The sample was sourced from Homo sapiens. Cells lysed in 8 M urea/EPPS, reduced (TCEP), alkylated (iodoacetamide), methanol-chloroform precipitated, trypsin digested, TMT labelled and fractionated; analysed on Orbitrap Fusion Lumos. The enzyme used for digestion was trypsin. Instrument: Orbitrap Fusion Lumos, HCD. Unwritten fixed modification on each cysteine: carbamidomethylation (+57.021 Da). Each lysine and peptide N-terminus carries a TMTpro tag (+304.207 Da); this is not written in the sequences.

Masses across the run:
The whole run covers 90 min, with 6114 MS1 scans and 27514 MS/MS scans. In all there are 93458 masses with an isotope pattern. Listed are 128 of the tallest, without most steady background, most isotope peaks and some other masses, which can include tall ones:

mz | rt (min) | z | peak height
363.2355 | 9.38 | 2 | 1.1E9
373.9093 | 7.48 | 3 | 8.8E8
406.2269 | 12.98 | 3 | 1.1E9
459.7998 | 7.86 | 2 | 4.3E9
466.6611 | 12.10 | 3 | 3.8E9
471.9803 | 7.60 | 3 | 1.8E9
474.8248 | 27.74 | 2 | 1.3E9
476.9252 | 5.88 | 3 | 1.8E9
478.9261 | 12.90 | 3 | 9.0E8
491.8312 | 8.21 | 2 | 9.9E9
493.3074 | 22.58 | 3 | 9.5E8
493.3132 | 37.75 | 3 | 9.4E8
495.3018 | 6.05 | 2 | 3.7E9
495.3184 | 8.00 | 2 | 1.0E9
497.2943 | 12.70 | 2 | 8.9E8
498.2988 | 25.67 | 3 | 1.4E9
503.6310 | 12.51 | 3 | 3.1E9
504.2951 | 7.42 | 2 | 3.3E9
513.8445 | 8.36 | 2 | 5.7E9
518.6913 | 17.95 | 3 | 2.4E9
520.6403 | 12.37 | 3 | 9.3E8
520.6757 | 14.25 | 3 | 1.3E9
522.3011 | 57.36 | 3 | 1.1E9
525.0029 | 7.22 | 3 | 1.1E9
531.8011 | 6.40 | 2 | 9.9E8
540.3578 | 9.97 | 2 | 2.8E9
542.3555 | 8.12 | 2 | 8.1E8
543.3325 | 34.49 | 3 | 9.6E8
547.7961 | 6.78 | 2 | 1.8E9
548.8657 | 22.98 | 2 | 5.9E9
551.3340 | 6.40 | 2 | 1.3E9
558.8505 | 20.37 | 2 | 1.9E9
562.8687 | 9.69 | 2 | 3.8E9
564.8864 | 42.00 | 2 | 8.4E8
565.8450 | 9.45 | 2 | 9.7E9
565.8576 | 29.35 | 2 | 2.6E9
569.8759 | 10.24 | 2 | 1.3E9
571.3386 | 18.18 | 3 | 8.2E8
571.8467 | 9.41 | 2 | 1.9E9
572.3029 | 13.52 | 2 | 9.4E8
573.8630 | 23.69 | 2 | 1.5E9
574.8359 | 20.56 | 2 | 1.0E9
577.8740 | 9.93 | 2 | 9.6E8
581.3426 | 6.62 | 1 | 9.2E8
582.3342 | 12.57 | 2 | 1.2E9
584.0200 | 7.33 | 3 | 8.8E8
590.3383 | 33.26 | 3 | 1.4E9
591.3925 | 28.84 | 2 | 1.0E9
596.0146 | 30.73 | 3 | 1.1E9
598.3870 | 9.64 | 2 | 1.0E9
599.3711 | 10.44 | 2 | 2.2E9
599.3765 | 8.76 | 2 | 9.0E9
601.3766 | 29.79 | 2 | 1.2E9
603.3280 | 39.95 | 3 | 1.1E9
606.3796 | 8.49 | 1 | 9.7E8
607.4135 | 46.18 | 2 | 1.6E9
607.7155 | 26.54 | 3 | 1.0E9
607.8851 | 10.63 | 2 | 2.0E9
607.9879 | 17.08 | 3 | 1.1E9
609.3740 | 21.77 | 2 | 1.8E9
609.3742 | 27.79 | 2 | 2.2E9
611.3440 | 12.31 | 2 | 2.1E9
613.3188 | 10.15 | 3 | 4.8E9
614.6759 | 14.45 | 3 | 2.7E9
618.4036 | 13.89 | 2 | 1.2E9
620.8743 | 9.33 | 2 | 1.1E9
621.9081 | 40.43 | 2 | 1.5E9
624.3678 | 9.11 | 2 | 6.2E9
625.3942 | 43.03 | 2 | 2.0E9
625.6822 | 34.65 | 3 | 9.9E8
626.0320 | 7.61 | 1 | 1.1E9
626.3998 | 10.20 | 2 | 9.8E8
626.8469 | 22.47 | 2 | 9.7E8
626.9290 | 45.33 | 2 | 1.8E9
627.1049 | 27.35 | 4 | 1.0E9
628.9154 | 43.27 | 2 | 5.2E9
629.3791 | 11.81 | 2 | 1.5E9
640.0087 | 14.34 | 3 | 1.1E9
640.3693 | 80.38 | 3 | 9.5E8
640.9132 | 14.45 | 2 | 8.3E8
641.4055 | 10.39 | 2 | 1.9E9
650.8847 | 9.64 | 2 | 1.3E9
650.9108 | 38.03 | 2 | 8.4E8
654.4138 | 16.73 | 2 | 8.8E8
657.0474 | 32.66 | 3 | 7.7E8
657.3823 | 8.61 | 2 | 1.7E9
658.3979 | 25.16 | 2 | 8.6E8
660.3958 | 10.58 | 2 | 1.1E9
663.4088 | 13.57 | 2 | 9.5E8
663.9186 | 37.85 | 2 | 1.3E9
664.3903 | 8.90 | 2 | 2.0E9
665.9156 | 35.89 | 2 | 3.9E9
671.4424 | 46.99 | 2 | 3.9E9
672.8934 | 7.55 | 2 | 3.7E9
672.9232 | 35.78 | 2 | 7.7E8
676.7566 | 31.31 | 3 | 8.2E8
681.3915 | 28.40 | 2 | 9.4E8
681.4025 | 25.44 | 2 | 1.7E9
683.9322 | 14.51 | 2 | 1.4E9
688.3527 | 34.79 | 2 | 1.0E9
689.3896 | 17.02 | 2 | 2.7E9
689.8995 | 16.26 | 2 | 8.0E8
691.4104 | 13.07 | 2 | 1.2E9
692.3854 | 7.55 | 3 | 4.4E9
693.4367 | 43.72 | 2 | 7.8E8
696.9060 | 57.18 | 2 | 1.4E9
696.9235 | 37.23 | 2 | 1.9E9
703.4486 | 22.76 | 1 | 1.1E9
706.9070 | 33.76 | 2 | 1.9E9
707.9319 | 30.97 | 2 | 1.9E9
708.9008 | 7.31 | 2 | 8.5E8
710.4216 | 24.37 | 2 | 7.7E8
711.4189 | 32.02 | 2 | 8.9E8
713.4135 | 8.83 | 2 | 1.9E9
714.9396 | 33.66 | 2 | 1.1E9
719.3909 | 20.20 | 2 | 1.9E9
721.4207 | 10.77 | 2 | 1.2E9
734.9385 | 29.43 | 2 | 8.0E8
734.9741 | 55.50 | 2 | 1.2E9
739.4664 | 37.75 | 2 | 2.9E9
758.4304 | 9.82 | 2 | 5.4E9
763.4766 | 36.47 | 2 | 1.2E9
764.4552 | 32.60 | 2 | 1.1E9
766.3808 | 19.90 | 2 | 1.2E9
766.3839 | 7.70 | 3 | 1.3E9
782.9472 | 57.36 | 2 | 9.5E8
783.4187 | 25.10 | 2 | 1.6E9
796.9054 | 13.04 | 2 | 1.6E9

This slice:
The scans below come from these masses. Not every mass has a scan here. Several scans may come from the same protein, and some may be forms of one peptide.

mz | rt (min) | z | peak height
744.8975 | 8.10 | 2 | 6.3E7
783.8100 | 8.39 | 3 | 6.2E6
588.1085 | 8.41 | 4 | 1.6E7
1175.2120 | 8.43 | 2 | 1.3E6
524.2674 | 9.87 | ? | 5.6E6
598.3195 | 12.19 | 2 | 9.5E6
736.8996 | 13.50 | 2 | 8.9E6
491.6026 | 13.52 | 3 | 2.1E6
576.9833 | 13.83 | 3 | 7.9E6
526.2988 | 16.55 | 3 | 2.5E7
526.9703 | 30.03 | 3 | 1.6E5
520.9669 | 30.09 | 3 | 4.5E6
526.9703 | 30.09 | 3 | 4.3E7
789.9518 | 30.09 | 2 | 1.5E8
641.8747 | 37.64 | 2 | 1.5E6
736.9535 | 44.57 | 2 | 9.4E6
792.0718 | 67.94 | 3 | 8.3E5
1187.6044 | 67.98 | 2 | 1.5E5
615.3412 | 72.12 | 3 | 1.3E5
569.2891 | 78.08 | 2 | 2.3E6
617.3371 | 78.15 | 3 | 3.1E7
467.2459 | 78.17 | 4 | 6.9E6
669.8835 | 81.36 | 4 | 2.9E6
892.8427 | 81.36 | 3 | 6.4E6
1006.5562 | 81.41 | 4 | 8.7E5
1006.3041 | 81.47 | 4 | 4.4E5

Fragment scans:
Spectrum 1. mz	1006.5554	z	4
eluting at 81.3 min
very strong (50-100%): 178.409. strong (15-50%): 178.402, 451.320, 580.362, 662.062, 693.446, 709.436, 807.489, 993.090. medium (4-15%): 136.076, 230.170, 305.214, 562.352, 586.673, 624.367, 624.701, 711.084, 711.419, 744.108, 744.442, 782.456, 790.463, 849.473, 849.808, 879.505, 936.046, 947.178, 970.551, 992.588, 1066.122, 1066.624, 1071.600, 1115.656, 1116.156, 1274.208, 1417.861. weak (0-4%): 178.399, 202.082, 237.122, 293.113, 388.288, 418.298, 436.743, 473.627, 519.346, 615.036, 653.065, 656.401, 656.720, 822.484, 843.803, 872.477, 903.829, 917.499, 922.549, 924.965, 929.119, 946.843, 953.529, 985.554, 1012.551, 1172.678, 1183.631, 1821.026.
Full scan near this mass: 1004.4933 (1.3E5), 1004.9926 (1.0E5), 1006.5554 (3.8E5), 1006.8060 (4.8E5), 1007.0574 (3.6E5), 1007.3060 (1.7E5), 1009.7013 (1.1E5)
What each peak is: 451.320 (y1), 580.362 (y2), 693.446 (y3), 807.489 (y4), 970.551 (y5), 1071.600 (y6), 418.298 (b1), 519.346 (b2), 656.401 (b3), 872.477 (b5), 436.743 (b5^2), 985.554 (b6), 1417.861 (b7), 709.436 (b7^2), 822.484 (b9^2), 879.505 (b10^2), 586.673 (b10^3), 936.046 (b11^2), 624.367 (b11^3), 992.588 (b12^2), 662.062 (b12^3), 1066.122 (b13^2), 711.084 (b13^3), 1115.656 (b14^2), 744.108 (b14^3), 1172.678 (b15^2), 849.473 (b17^3), 903.829 (b18^3), 946.843 (b19^3), 562.352 (y2-18), 790.463 (y4-17), 953.529 (y5-17), 202.082 (internal NS), 293.113 (internal YE), 136.076 (imm(Y)), 305.214 (cleaved tag), 624.701 (b11^3+i), 711.419 (b13^3+i), 744.442 (b14^3+i), 849.808 (b17^3+i), 947.178 (b19^3+i), 993.090 (b12^2+i), 1066.624 (b13^2+i), 1116.156 (b14^2+i)
Putative IDs:
1. LTHTDLKPENILFVNSDYELTYNLEK via the M+1 peak (confidence 0.99)
From: Dual specificity protein kinase CLK2 (CLK2, P49760)

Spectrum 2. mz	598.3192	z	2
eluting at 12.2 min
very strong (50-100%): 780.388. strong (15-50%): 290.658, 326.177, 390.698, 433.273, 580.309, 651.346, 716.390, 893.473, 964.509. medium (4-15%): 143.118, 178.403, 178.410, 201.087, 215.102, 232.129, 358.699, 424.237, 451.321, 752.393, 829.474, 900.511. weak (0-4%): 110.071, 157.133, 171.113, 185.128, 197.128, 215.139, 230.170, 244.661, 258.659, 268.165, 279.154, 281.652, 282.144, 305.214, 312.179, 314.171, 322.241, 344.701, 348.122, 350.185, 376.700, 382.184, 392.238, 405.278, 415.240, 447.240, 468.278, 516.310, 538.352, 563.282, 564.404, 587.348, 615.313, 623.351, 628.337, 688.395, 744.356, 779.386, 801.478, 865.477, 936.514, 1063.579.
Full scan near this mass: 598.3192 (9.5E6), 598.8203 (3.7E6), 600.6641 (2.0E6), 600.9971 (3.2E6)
What each peak is: 232.129 (y2), 433.273 (b1), 580.309 (b2), 651.346 (b3), 780.388 (b4), 893.473 (b5), 964.509 (b6), 1063.579 (b7), 215.102 (y2-17), 516.310 (b2-64), 563.282 (b2-17), 587.348 (b3-64), 716.390 (b4-64), 829.474 (b5-64), 900.511 (b6-64), 405.278 (a1), 623.351 (a3), 752.393 (a4), 865.477 (a5), 936.514 (a6), 143.118 (internal AV-28), 157.133 (internal IA-28), 171.113 (internal AV), 185.128 (internal IA), 201.087 (internal AE), 314.171 (internal AEI), 348.122 (internal M[+15.9949]AE), 305.214 (cleaved tag)
Putative IDs:
1. QM[+15.9949]AEIAVN (confidence 0.99)
From: T-complex protein 1 subunit epsilon (CCT5, P48643)

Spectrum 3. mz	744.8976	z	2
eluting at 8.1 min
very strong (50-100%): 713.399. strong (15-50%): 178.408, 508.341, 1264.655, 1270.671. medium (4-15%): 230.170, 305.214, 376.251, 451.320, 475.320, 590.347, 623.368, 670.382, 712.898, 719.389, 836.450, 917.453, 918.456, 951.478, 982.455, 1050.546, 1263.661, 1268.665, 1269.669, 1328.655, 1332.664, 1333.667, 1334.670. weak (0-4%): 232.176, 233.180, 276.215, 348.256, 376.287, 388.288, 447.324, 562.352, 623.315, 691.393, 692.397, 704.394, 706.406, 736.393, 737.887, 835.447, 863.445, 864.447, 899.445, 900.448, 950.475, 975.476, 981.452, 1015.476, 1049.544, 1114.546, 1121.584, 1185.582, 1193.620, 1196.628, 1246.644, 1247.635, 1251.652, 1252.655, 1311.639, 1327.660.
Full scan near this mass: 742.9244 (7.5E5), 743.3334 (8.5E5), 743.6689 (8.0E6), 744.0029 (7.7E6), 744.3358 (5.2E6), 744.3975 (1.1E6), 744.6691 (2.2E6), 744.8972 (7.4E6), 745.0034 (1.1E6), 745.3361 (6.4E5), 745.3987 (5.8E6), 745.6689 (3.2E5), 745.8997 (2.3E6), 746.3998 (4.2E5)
What each peak is: 451.320 (y1), 508.341 (y2), 623.368 (y3), 899.445 (y5), 376.251 (b1), 475.320 (b2), 590.347 (b3), 719.389 (b4), 981.452 (b6), 706.406 (y4-64), 835.447 (y5-64), 950.475 (y6-64), 1049.544 (y7-64), 917.453 (b6-64), 348.256 (a1), 447.324 (a2), 562.352 (a3), 691.393 (a4), 712.898 (p-64^2), 305.214 (cleaved tag), 900.448 (y5+i)
Putative IDs:
1. AVDEM[+15.9949]N[+0.9840]GK (confidence 0.99)
From: Polyadenylate-binding protein 1 (PABPC1, P11940) (or a close relative)

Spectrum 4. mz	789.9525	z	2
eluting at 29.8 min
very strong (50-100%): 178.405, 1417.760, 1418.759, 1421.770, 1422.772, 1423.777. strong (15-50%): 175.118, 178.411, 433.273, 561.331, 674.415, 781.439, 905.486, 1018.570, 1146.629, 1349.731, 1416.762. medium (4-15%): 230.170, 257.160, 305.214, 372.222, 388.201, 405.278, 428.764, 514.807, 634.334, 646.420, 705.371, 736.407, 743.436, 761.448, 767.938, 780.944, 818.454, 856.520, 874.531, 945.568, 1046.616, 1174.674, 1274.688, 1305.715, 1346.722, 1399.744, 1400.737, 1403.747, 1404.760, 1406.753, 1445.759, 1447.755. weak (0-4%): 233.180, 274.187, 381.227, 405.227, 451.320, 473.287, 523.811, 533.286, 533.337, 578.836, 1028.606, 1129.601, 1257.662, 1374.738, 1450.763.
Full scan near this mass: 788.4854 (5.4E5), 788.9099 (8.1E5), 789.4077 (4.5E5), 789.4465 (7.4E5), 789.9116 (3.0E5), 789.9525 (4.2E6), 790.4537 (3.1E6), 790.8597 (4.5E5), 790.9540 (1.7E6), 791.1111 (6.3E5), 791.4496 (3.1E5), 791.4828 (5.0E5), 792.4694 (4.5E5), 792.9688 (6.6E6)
What each peak is: 175.118 (y1), 274.187 (y2), 405.227 (y3), 533.286 (y4), 634.334 (y5), 705.371 (y6), 818.454 (y7), 905.486 (y8), 1018.570 (y9), 1146.629 (y10), 433.273 (b1), 561.331 (b2), 674.415 (b3), 761.448 (b4), 874.531 (b5), 945.568 (b6), 1046.616 (b7), 1174.674 (b8), 1305.715 (b9), 257.160 (y2-17), 388.201 (y3-17), 1129.601 (y10-17), 743.436 (b4-18), 856.520 (b5-18), 1028.606 (b7-18), 405.278 (a1), 533.337 (a2), 646.420 (a3), 780.944 (p-18^2), 781.439 (p-17^2), 305.214 (cleaved tag)
Putative IDs:
1. QQISLATQMVR (confidence 0.99)
From: T-complex protein 1 subunit epsilon (CCT5, P48643)

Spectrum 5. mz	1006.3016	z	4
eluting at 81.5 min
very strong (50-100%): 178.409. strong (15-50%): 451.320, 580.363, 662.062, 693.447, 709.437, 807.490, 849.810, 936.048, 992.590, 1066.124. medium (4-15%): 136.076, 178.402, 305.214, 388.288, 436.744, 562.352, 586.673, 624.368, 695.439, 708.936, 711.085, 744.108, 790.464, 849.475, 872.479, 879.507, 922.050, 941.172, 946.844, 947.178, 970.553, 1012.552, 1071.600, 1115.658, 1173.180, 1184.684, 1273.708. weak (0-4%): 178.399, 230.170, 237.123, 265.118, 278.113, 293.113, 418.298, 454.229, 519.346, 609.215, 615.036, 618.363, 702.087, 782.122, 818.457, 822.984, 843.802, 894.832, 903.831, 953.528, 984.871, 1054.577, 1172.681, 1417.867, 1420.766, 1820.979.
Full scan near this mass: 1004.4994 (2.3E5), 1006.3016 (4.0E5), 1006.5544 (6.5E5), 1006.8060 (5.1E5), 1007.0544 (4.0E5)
What each peak is: 451.320 (y1), 580.363 (y2), 693.447 (y3), 807.490 (y4), 970.553 (y5), 1071.600 (y6), 1184.684 (y7), 418.298 (b1), 519.346 (b2), 872.479 (b5), 436.744 (b5^2), 1417.867 (b7), 709.437 (b7^2), 879.507 (b10^2), 586.673 (b10^3), 936.048 (b11^2), 624.368 (b11^3), 992.590 (b12^2), 662.062 (b12^3), 1066.124 (b13^2), 711.085 (b13^3), 1115.658 (b14^2), 744.108 (b14^3), 1172.681 (b15^2), 782.122 (b15^3), 1273.708 (b17^2), 849.475 (b17^3), 903.831 (b18^3), 946.844 (b19^3), 562.352 (y2-18), 790.464 (y4-17), 953.528 (y5-17), 1054.577 (y6-17), 237.123 (internal TY-28), 265.118 (internal TY), 278.113 (internal YN), 293.113 (internal YE), 454.229 (internal PENI), 136.076 (imm(Y)), 305.214 (cleaved tag), 849.810 (b17^3+i), 947.178 (b19^3+i), 1173.180 (b15^2+i)
Putative IDs:
1. LTHTDLKPENILFVNSDYELTYNLEK (confidence 0.99)
From: Dual specificity protein kinase CLK2 (CLK2, P49760)

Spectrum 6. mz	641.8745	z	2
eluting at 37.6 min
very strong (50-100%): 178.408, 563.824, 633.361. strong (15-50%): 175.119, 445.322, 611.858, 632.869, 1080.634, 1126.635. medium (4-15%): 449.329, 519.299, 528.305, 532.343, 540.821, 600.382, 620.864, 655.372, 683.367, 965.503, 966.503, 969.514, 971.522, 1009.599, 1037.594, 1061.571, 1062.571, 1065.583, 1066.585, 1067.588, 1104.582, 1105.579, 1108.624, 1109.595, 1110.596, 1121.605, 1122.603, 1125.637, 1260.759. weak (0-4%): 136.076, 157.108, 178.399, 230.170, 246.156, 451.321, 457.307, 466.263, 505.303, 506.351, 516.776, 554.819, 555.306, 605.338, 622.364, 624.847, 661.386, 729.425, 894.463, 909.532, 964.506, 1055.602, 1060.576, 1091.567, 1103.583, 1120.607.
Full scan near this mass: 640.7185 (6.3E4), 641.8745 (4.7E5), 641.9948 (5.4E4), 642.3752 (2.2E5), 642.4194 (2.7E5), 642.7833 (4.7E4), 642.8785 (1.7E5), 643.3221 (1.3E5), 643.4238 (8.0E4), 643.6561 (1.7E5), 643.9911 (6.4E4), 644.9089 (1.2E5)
What each peak is: 175.119 (y1), 246.156 (y2), 600.382 (y5), 532.343 (b2), 683.367 (b3), 909.532 (b5), 1037.594 (b6), 1108.624 (b7), 157.108 (y1-18), 655.372 (a3), 1009.599 (a6), 1080.634 (a7), 632.869 (p-18^2), 633.361 (p-17^2)
Putative IDs:
1. LNEILQAR, carrying a sodium ion in place of a proton (+21.982 Da) at an undetermined site (confidence 0.55)
2. another sequence or form (confidence 0.45)
From: Eukaryotic translation initiation factor 3 subunit C-like protein (EIF3CL, B5ME19) (or a close relative), if the peptide is right

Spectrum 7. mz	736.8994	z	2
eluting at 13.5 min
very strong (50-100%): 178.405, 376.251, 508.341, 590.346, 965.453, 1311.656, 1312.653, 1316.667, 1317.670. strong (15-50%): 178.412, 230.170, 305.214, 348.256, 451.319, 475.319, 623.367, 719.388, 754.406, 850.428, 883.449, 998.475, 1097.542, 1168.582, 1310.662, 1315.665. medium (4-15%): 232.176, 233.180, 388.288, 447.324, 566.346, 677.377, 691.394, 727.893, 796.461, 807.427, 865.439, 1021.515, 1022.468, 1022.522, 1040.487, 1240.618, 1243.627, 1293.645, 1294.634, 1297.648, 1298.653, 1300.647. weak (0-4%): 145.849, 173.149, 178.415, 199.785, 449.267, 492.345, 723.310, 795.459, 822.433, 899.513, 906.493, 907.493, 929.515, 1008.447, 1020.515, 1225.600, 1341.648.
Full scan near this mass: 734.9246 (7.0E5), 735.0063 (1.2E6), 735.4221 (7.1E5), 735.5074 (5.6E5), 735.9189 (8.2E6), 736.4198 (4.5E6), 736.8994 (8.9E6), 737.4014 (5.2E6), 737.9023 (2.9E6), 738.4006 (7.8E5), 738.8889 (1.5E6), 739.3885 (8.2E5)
Compared with scan 3, this peptide measures about 16.00 Da lighter. The peaks in common include scan 3's b1, b2, b3, b4, y1, y2 and y3. Moved by the same mass: that scan's b6 to 965.453, y5 to 883.449.
What each peak is: 451.319 (y1), 508.341 (y2), 623.367 (y3), 754.406 (y4), 883.449 (y5), 998.475 (y6), 1097.542 (y7), 376.251 (b1), 475.319 (b2), 590.346 (b3), 719.388 (b4), 850.428 (b5), 965.453 (b6), 1022.468 (b7), 865.439 (y5-18), 348.256 (a1), 447.324 (a2), 691.394 (a4), 822.433 (a5), 727.893 (p-18^2), 305.214 (cleaved tag)
Putative IDs:
1. AVDEMN[+0.9840]GK (confidence 0.99)
From: Polyadenylate-binding protein 1 (PABPC1, P11940) (or a close relative)

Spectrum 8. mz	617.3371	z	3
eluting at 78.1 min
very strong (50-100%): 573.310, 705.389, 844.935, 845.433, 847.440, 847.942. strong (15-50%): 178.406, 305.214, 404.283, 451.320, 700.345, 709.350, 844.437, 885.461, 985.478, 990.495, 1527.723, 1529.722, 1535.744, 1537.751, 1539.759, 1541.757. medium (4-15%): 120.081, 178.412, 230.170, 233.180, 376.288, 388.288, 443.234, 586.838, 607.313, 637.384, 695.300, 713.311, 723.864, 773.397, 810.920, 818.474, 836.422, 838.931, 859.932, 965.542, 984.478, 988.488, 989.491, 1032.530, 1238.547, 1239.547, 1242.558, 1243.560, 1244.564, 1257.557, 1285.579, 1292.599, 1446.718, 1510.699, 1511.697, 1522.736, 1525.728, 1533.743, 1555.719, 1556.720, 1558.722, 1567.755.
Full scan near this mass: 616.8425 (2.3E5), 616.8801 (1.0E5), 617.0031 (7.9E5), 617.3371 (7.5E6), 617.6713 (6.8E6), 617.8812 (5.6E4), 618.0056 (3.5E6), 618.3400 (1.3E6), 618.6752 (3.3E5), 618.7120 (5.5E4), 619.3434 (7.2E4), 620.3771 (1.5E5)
What each peak is: 451.320 (y1), 637.384 (y3), 885.461 (y5), 443.234 (y5^2), 1032.530 (y6), 573.310 (y7^2), 1446.718 (y9), 723.864 (y9^2), 404.283 (b1), 705.389 (b3), 818.474 (b4), 965.542 (b5), 376.288 (a1), 120.081 (imm(F)), 305.214 (cleaved tag)
Putative IDs:
1. VWDLFPEADK plus a sodium ion in place of a proton (+21.982 Da), site not determined (confidence 0.90)
From: Eukaryotic translation initiation factor 3 subunit C-like protein (EIF3CL, B5ME19) (or a close relative)

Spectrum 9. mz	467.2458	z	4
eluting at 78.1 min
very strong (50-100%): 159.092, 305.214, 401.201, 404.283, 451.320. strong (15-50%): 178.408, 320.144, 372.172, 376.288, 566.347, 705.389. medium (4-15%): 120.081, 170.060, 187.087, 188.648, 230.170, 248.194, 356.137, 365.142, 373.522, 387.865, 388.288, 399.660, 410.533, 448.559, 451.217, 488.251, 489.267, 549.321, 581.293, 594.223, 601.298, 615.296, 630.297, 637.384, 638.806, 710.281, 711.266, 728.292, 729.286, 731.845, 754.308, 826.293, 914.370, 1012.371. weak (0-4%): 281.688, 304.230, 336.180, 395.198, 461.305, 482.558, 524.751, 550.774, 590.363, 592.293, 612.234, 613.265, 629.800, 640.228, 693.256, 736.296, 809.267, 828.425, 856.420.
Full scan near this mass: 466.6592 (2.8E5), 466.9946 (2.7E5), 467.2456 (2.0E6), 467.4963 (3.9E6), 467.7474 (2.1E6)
What each peak is: -
Putative IDs: no reliable match

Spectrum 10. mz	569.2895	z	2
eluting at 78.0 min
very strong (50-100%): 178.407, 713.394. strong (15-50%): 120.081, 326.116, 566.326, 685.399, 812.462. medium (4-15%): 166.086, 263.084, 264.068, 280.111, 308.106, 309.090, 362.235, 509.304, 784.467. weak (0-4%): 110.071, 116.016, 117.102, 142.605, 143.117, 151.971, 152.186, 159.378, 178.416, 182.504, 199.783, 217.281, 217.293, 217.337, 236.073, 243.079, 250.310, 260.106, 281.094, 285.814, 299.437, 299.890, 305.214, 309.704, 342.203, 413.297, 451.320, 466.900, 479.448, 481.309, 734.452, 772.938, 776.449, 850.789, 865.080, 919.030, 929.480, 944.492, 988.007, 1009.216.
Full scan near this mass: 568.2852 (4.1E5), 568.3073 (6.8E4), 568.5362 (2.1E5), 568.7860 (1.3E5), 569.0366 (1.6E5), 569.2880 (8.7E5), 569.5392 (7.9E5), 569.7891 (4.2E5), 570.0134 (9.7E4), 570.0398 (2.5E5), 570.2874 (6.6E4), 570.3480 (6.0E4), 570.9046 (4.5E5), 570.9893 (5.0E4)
What each peak is: 166.086 (y1), 326.116 (y2), 362.235 (b1), 509.304 (b2), 566.326 (b3), 713.394 (b4), 812.462 (b5), 308.106 (y2-18), 481.309 (a2), 685.399 (a4), 784.467 (a5), 260.106 (internal VC), 120.081 (imm(F)), 305.214 (cleaved tag)
Putative IDs:
1. GFGFVCF (confidence 0.99)
From: Polyadenylate-binding protein 1 (PABPC1, P11940) (or a close relative)

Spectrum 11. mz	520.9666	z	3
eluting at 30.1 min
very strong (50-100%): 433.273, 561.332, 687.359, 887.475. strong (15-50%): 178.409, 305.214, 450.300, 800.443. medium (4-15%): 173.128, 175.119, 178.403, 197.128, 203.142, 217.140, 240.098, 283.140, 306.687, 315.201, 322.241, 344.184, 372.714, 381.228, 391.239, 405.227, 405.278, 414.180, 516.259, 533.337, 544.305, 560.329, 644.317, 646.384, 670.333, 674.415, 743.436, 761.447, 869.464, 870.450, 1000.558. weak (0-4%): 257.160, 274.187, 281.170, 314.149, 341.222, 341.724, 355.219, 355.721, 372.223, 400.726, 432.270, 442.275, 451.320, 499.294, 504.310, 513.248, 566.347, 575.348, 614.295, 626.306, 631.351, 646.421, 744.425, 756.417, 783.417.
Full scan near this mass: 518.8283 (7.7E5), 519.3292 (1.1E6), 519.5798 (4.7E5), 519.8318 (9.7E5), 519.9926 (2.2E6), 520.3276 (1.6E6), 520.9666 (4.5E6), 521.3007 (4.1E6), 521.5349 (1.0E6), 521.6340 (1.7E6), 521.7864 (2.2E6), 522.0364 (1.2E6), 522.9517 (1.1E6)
Compared with scan 4, this peptide measures about 18.01 Da lighter. The peaks in common include scan 4's b1, b2, b3, b4, y1, y2 and y3. Moved by the same mass: that scan's y6 to 687.359, y7 to 800.443, y8 to 887.475, y9 to 1000.558.
What each peak is: 175.119 (y1), 274.187 (y2), 405.227 (y3), 687.359 (y6), 344.184 (y6^2), 800.443 (y7), 400.726 (y7^2), 887.475 (y8), 1000.558 (y9), 433.273 (b1), 561.332 (b2), 674.415 (b3), 761.447 (b4), 257.160 (y2-17), 516.259 (y4-17), 670.333 (y6-17), 783.417 (y7-17), 869.464 (y8-18), 870.450 (y8-17), 544.305 (b2-17), 743.436 (b4-18), 744.425 (b4-17), 405.278 (a1), 533.337 (a2), 646.421 (a3), 283.140 (internal AT[-18.0106]Q), 414.180 (internal AT[-18.0106]QM), 305.214 (cleaved tag)
Putative IDs:
1. QQISLAT[-18.0106]QMVR (confidence 0.90)
From: T-complex protein 1 subunit epsilon (CCT5, P48643)

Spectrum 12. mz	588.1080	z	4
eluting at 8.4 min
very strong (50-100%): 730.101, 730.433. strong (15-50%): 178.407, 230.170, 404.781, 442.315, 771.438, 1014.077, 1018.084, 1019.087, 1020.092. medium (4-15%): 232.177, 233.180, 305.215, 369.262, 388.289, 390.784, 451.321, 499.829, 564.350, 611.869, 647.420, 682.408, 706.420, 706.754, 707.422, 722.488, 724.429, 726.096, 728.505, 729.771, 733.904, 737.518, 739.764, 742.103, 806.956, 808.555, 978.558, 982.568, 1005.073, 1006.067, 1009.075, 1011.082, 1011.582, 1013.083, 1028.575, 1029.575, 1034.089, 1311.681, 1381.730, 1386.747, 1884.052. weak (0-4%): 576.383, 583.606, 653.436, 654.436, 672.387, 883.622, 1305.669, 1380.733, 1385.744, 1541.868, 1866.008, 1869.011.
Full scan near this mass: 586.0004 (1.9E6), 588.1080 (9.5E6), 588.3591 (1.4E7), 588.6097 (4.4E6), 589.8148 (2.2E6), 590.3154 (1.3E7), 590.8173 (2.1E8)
What each peak is: 451.321 (y1), 883.622 (y2), 442.315 (y2^2), 499.829 (y3^2), 564.350 (y4^2), 672.387 (y6^2), 1541.868 (y8), 771.438 (y8^2), 806.956 (y9^2), 737.518 (b1), 369.262 (b1^2), 808.555 (b2), 404.781 (b2^2), 611.869 (b6^2), 733.904 (b8^2), 583.606 (p-18^4), 305.215 (cleaved tag)
Putative IDs:
1. KAPTTDEDKK (confidence 0.99)
From: Eukaryotic translation initiation factor 3 subunit C-like protein (EIF3CL, B5ME19) (or a close relative)

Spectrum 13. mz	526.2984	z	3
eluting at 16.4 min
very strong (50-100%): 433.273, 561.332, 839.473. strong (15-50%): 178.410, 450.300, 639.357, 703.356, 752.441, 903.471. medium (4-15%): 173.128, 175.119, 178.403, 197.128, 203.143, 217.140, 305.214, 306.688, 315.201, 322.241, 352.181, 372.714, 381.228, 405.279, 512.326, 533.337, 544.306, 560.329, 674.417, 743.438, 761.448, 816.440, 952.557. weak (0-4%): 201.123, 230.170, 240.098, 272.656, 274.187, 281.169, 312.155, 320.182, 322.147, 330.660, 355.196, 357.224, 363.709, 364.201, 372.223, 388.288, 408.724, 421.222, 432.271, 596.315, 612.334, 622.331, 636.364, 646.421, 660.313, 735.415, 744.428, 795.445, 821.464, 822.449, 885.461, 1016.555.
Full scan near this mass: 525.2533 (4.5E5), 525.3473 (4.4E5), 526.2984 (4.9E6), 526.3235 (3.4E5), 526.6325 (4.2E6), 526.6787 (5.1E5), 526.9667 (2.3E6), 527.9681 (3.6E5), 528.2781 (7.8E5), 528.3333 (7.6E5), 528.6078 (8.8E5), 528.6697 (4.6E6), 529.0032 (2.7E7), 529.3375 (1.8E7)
Compared with scan 11, the neutral mass is about 16.00 Da heavier. The peaks in common include that scan's b1, b2, b3, b4, y1 and y2. Moved by the same mass, divided by the ion's charge: scan 11's y3 to 421.222, y6 to 703.356, y6^2 to 352.181, y7 to 816.440, y7^2 to 408.724.
What each peak is: 175.119 (y1), 274.187 (y2), 421.222 (y3), 703.356 (y6), 352.181 (y6^2), 816.440 (y7), 408.724 (y7^2), 903.471 (y8), 1016.555 (y9), 433.273 (b1), 561.332 (b2), 674.417 (b3), 761.448 (b4), 357.224 (y3-64), 639.357 (y6-64), 320.182 (y6-64^2), 752.441 (y7-64), 839.473 (y8-64), 885.461 (y8-18), 952.557 (y9-64), 544.306 (b2-17), 743.438 (b4-18), 744.428 (b4-17), 405.279 (a1), 533.337 (a2), 646.421 (a3), 173.128 (internal IS-28), 201.123 (internal IS), 355.196 (internal SLAT[-18.0106]), 305.214 (cleaved tag)
Putative IDs:
1. QQISLAT[-18.0106]QM[+15.9949]VR (confidence 0.85)
2. another sequence or form (confidence 0.15)
From: T-complex protein 1 subunit epsilon (CCT5, P48643)

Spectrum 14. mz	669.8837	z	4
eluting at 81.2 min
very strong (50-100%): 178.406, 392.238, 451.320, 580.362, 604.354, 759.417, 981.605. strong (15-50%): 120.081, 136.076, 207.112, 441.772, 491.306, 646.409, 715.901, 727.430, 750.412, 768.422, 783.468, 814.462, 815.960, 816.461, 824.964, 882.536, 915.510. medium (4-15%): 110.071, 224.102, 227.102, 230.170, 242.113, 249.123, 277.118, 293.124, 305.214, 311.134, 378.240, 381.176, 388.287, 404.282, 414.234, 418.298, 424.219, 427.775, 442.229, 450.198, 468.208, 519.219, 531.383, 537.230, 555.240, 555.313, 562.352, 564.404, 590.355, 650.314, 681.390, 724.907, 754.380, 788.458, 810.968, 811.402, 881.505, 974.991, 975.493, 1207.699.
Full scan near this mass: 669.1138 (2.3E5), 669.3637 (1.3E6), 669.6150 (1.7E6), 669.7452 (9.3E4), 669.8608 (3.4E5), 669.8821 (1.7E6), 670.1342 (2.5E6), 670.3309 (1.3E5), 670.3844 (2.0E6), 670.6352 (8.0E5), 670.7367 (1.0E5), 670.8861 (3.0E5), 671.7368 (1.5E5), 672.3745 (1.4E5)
What each peak is: 451.320 (y1), 580.362 (y2), 727.430 (y3), 814.462 (y4), 915.510 (y5), 418.298 (b1), 531.383 (b2), 646.409 (b3), 783.468 (b4), 392.238 (b4^2), 882.536 (b5), 441.772 (b5^2), 981.605 (b6), 491.306 (b6^2), 1207.699 (b8), 604.354 (b8^2), 681.390 (b10^2), 724.907 (b11^2), 768.422 (b12^2), 824.964 (b13^2), 881.505 (b14^2), 562.352 (y2-18), 715.901 (b11-18^2), 759.417 (b12-18^2), 815.960 (b13-18^2), 224.102 (internal PGS-18), 227.102 (internal PE), 242.113 (internal PGS), 249.123 (internal FE-28), 277.118 (internal FE), 381.176 (internal PEPG), 442.229 (internal PGSSL), 468.208 (internal PEPGS), 555.240 (internal PEPGSS), 555.313 (internal PGSSLL), 110.071 (imm(H)), 120.081 (imm(F)), 305.214 (cleaved tag), 816.461 (b13-18^2+i)
Putative IDs:
1. IIDHVVPEPGSSLLTSFEK (confidence 0.99)
From: Dihydropyrimidinase-related protein 1 (CRMP1, Q14194)

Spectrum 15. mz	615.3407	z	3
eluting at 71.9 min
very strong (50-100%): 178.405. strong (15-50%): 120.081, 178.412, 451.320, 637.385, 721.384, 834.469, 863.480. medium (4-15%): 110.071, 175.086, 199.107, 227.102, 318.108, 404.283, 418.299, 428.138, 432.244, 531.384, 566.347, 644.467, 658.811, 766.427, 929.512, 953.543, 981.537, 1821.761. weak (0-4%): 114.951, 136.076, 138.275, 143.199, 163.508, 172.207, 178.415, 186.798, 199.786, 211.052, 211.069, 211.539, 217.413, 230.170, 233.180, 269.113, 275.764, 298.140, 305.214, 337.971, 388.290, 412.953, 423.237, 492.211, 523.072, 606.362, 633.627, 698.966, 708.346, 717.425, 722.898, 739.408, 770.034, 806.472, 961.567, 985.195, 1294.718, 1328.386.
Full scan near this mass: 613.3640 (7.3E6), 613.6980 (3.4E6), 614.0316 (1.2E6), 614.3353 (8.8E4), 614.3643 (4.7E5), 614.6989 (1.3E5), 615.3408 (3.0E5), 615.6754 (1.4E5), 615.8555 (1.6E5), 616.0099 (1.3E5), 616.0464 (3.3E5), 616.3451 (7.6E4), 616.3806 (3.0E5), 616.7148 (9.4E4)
Relative to scan 8, the neutral mass is about 5.99 Da lighter. Recurring here: that scan's b1, y1 and y3.
What each peak is: 451.320 (y1), 566.347 (y2), 637.385 (y3), 766.427 (y4), 863.480 (y5), 432.244 (y5^2), 404.283 (b1), 606.362 (b2), 721.384 (b3), 834.469 (b4), 981.537 (b5), 423.237 (y5-18^2), 806.472 (a4), 953.543 (a5), 298.140 (internal PEA), 120.081 (imm(F)), 305.214 (cleaved tag)
Putative IDs:
1. VW[+15.9949]DLFPEADK (confidence 0.90)
From: Eukaryotic translation initiation factor 3 subunit C-like protein (EIF3CL, B5ME19) (or a close relative)

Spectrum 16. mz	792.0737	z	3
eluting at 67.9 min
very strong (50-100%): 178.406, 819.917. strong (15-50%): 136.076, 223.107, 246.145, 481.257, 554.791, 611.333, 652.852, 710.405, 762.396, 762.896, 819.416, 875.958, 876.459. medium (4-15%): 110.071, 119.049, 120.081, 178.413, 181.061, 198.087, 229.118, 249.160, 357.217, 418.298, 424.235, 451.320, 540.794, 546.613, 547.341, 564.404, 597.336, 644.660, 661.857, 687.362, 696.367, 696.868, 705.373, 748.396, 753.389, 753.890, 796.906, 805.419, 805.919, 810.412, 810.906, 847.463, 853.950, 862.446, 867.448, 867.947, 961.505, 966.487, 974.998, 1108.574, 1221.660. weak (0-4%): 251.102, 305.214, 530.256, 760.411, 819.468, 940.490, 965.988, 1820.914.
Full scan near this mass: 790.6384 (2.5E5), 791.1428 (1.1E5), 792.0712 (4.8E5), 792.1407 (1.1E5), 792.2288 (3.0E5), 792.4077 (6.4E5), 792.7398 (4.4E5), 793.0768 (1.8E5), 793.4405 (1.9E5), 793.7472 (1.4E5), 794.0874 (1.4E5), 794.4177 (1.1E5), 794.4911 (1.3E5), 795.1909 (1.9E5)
What each peak is: 246.145 (y2), 418.298 (b1), 547.341 (b2), 710.405 (b3), 847.463 (b4), 424.235 (b4^2), 961.505 (b5), 481.257 (b5^2), 1108.574 (b6), 554.791 (b6^2), 1221.660 (b7), 611.333 (b7^2), 661.857 (b8^2), 705.373 (b9^2), 762.396 (b10^2), 819.416 (b11^2), 875.958 (b12^2), 229.118 (y2-17), 652.852 (b8-18^2), 696.367 (b9-18^2), 753.389 (b10-18^2), 810.412 (b11-18^2), 810.906 (b11-17^2), 867.448 (b12-17^2), 974.998 (b14-17^2), 819.468 (a4), 223.107 (internal SY-28), 251.102 (internal SY), 110.071 (imm(H)), 120.081 (imm(F)), 136.076 (imm(Y)), 305.214 (cleaved tag), 696.868 (b9-18^2+i), 753.890 (b10-18^2+i), 762.896 (b10^2+i), 819.917 (b11^2+i), 867.947 (b12-17^2+i), 876.459 (b12^2+i)
Putative IDs:
1. LEYHNFLTSNNLQSYLN (confidence 0.99)
From: Nucleoporin NUP42 (NUP42, O15504)

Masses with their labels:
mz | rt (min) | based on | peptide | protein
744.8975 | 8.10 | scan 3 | AVDEM[+15.9949]N[+0.9840]GK | PABPC1 (or a close relative)
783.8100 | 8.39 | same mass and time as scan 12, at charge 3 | KAPTTDEDKK | EIF3CL (or a close relative)
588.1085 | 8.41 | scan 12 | KAPTTDEDKK | EIF3CL (or a close relative)
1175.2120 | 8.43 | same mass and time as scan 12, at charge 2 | KAPTTDEDKK | EIF3CL (or a close relative)
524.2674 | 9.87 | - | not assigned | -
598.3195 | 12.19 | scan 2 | QM[+15.9949]AEIAVN | CCT5
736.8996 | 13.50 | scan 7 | AVDEMN[+0.9840]GK | PABPC1 (or a close relative)
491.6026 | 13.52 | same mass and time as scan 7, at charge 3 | AVDEMN[+0.9840]GK | PABPC1 (or a close relative)
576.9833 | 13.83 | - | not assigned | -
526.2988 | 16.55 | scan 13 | QQISLAT[-18.0106]QM[+15.9949]VR | CCT5
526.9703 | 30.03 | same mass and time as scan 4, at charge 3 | QQISLATQMVR | CCT5
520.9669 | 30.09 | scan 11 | QQISLAT[-18.0106]QMVR | CCT5
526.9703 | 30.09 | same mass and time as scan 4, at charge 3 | QQISLATQMVR | CCT5
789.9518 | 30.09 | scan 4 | QQISLATQMVR | CCT5
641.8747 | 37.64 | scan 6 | LNEILQAR plus a sodium ion in place of a proton (+21.982 Da), site not determined (uncertain) | EIF3CL (or a close relative), if the peptide is right
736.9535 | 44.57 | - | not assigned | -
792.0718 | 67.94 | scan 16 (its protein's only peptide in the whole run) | LEYHNFLTSNNLQSYLN | NUP42 (rests on one peptide)
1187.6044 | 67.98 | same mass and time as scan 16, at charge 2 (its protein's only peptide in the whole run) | LEYHNFLTSNNLQSYLN | NUP42 (rests on one peptide)
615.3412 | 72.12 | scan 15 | VW[+15.9949]DLFPEADK | EIF3CL (or a close relative)
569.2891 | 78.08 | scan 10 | GFGFVCF | PABPC1 (or a close relative)
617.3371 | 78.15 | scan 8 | VWDLFPEADK with a sodium ion in place of a proton (+21.982 Da) (unlocalised) | EIF3CL (or a close relative)
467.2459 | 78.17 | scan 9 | not assigned | -
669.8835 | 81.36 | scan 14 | IIDHVVPEPGSSLLTSFEK | CRMP1
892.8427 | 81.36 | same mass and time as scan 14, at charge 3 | IIDHVVPEPGSSLLTSFEK | CRMP1
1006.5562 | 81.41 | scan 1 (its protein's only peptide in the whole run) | LTHTDLKPENILFVNSDYELTYNLEK via the M+1 peak | CLK2 (rests on one peptide)
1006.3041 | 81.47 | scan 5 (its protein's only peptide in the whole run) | LTHTDLKPENILFVNSDYELTYNLEK | CLK2 (rests on one peptide)

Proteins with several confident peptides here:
- Scans 2, 4, 11 and 13: 2 peptides of T-complex protein 1 subunit epsilon (CCT5, P48643). These scans cover residues 184-191 and 515-525 of its 541 residues.
- Scans 3, 7 and 10: 2 peptides of Polyadenylate-binding protein 1 (PABPC1, P11940). These scans cover residues 247-254 and 334-340 of its 636 residues. Each could also come from a close relative.
- Scans 8, 12 and 15: 2 peptides of Eukaryotic translation initiation factor 3 subunit C-like protein (EIF3CL, B5ME19). These scans cover residues 259-268 and 766-775 of its 914 residues. Each could also come from a close relative. Scan 6 may belong here too.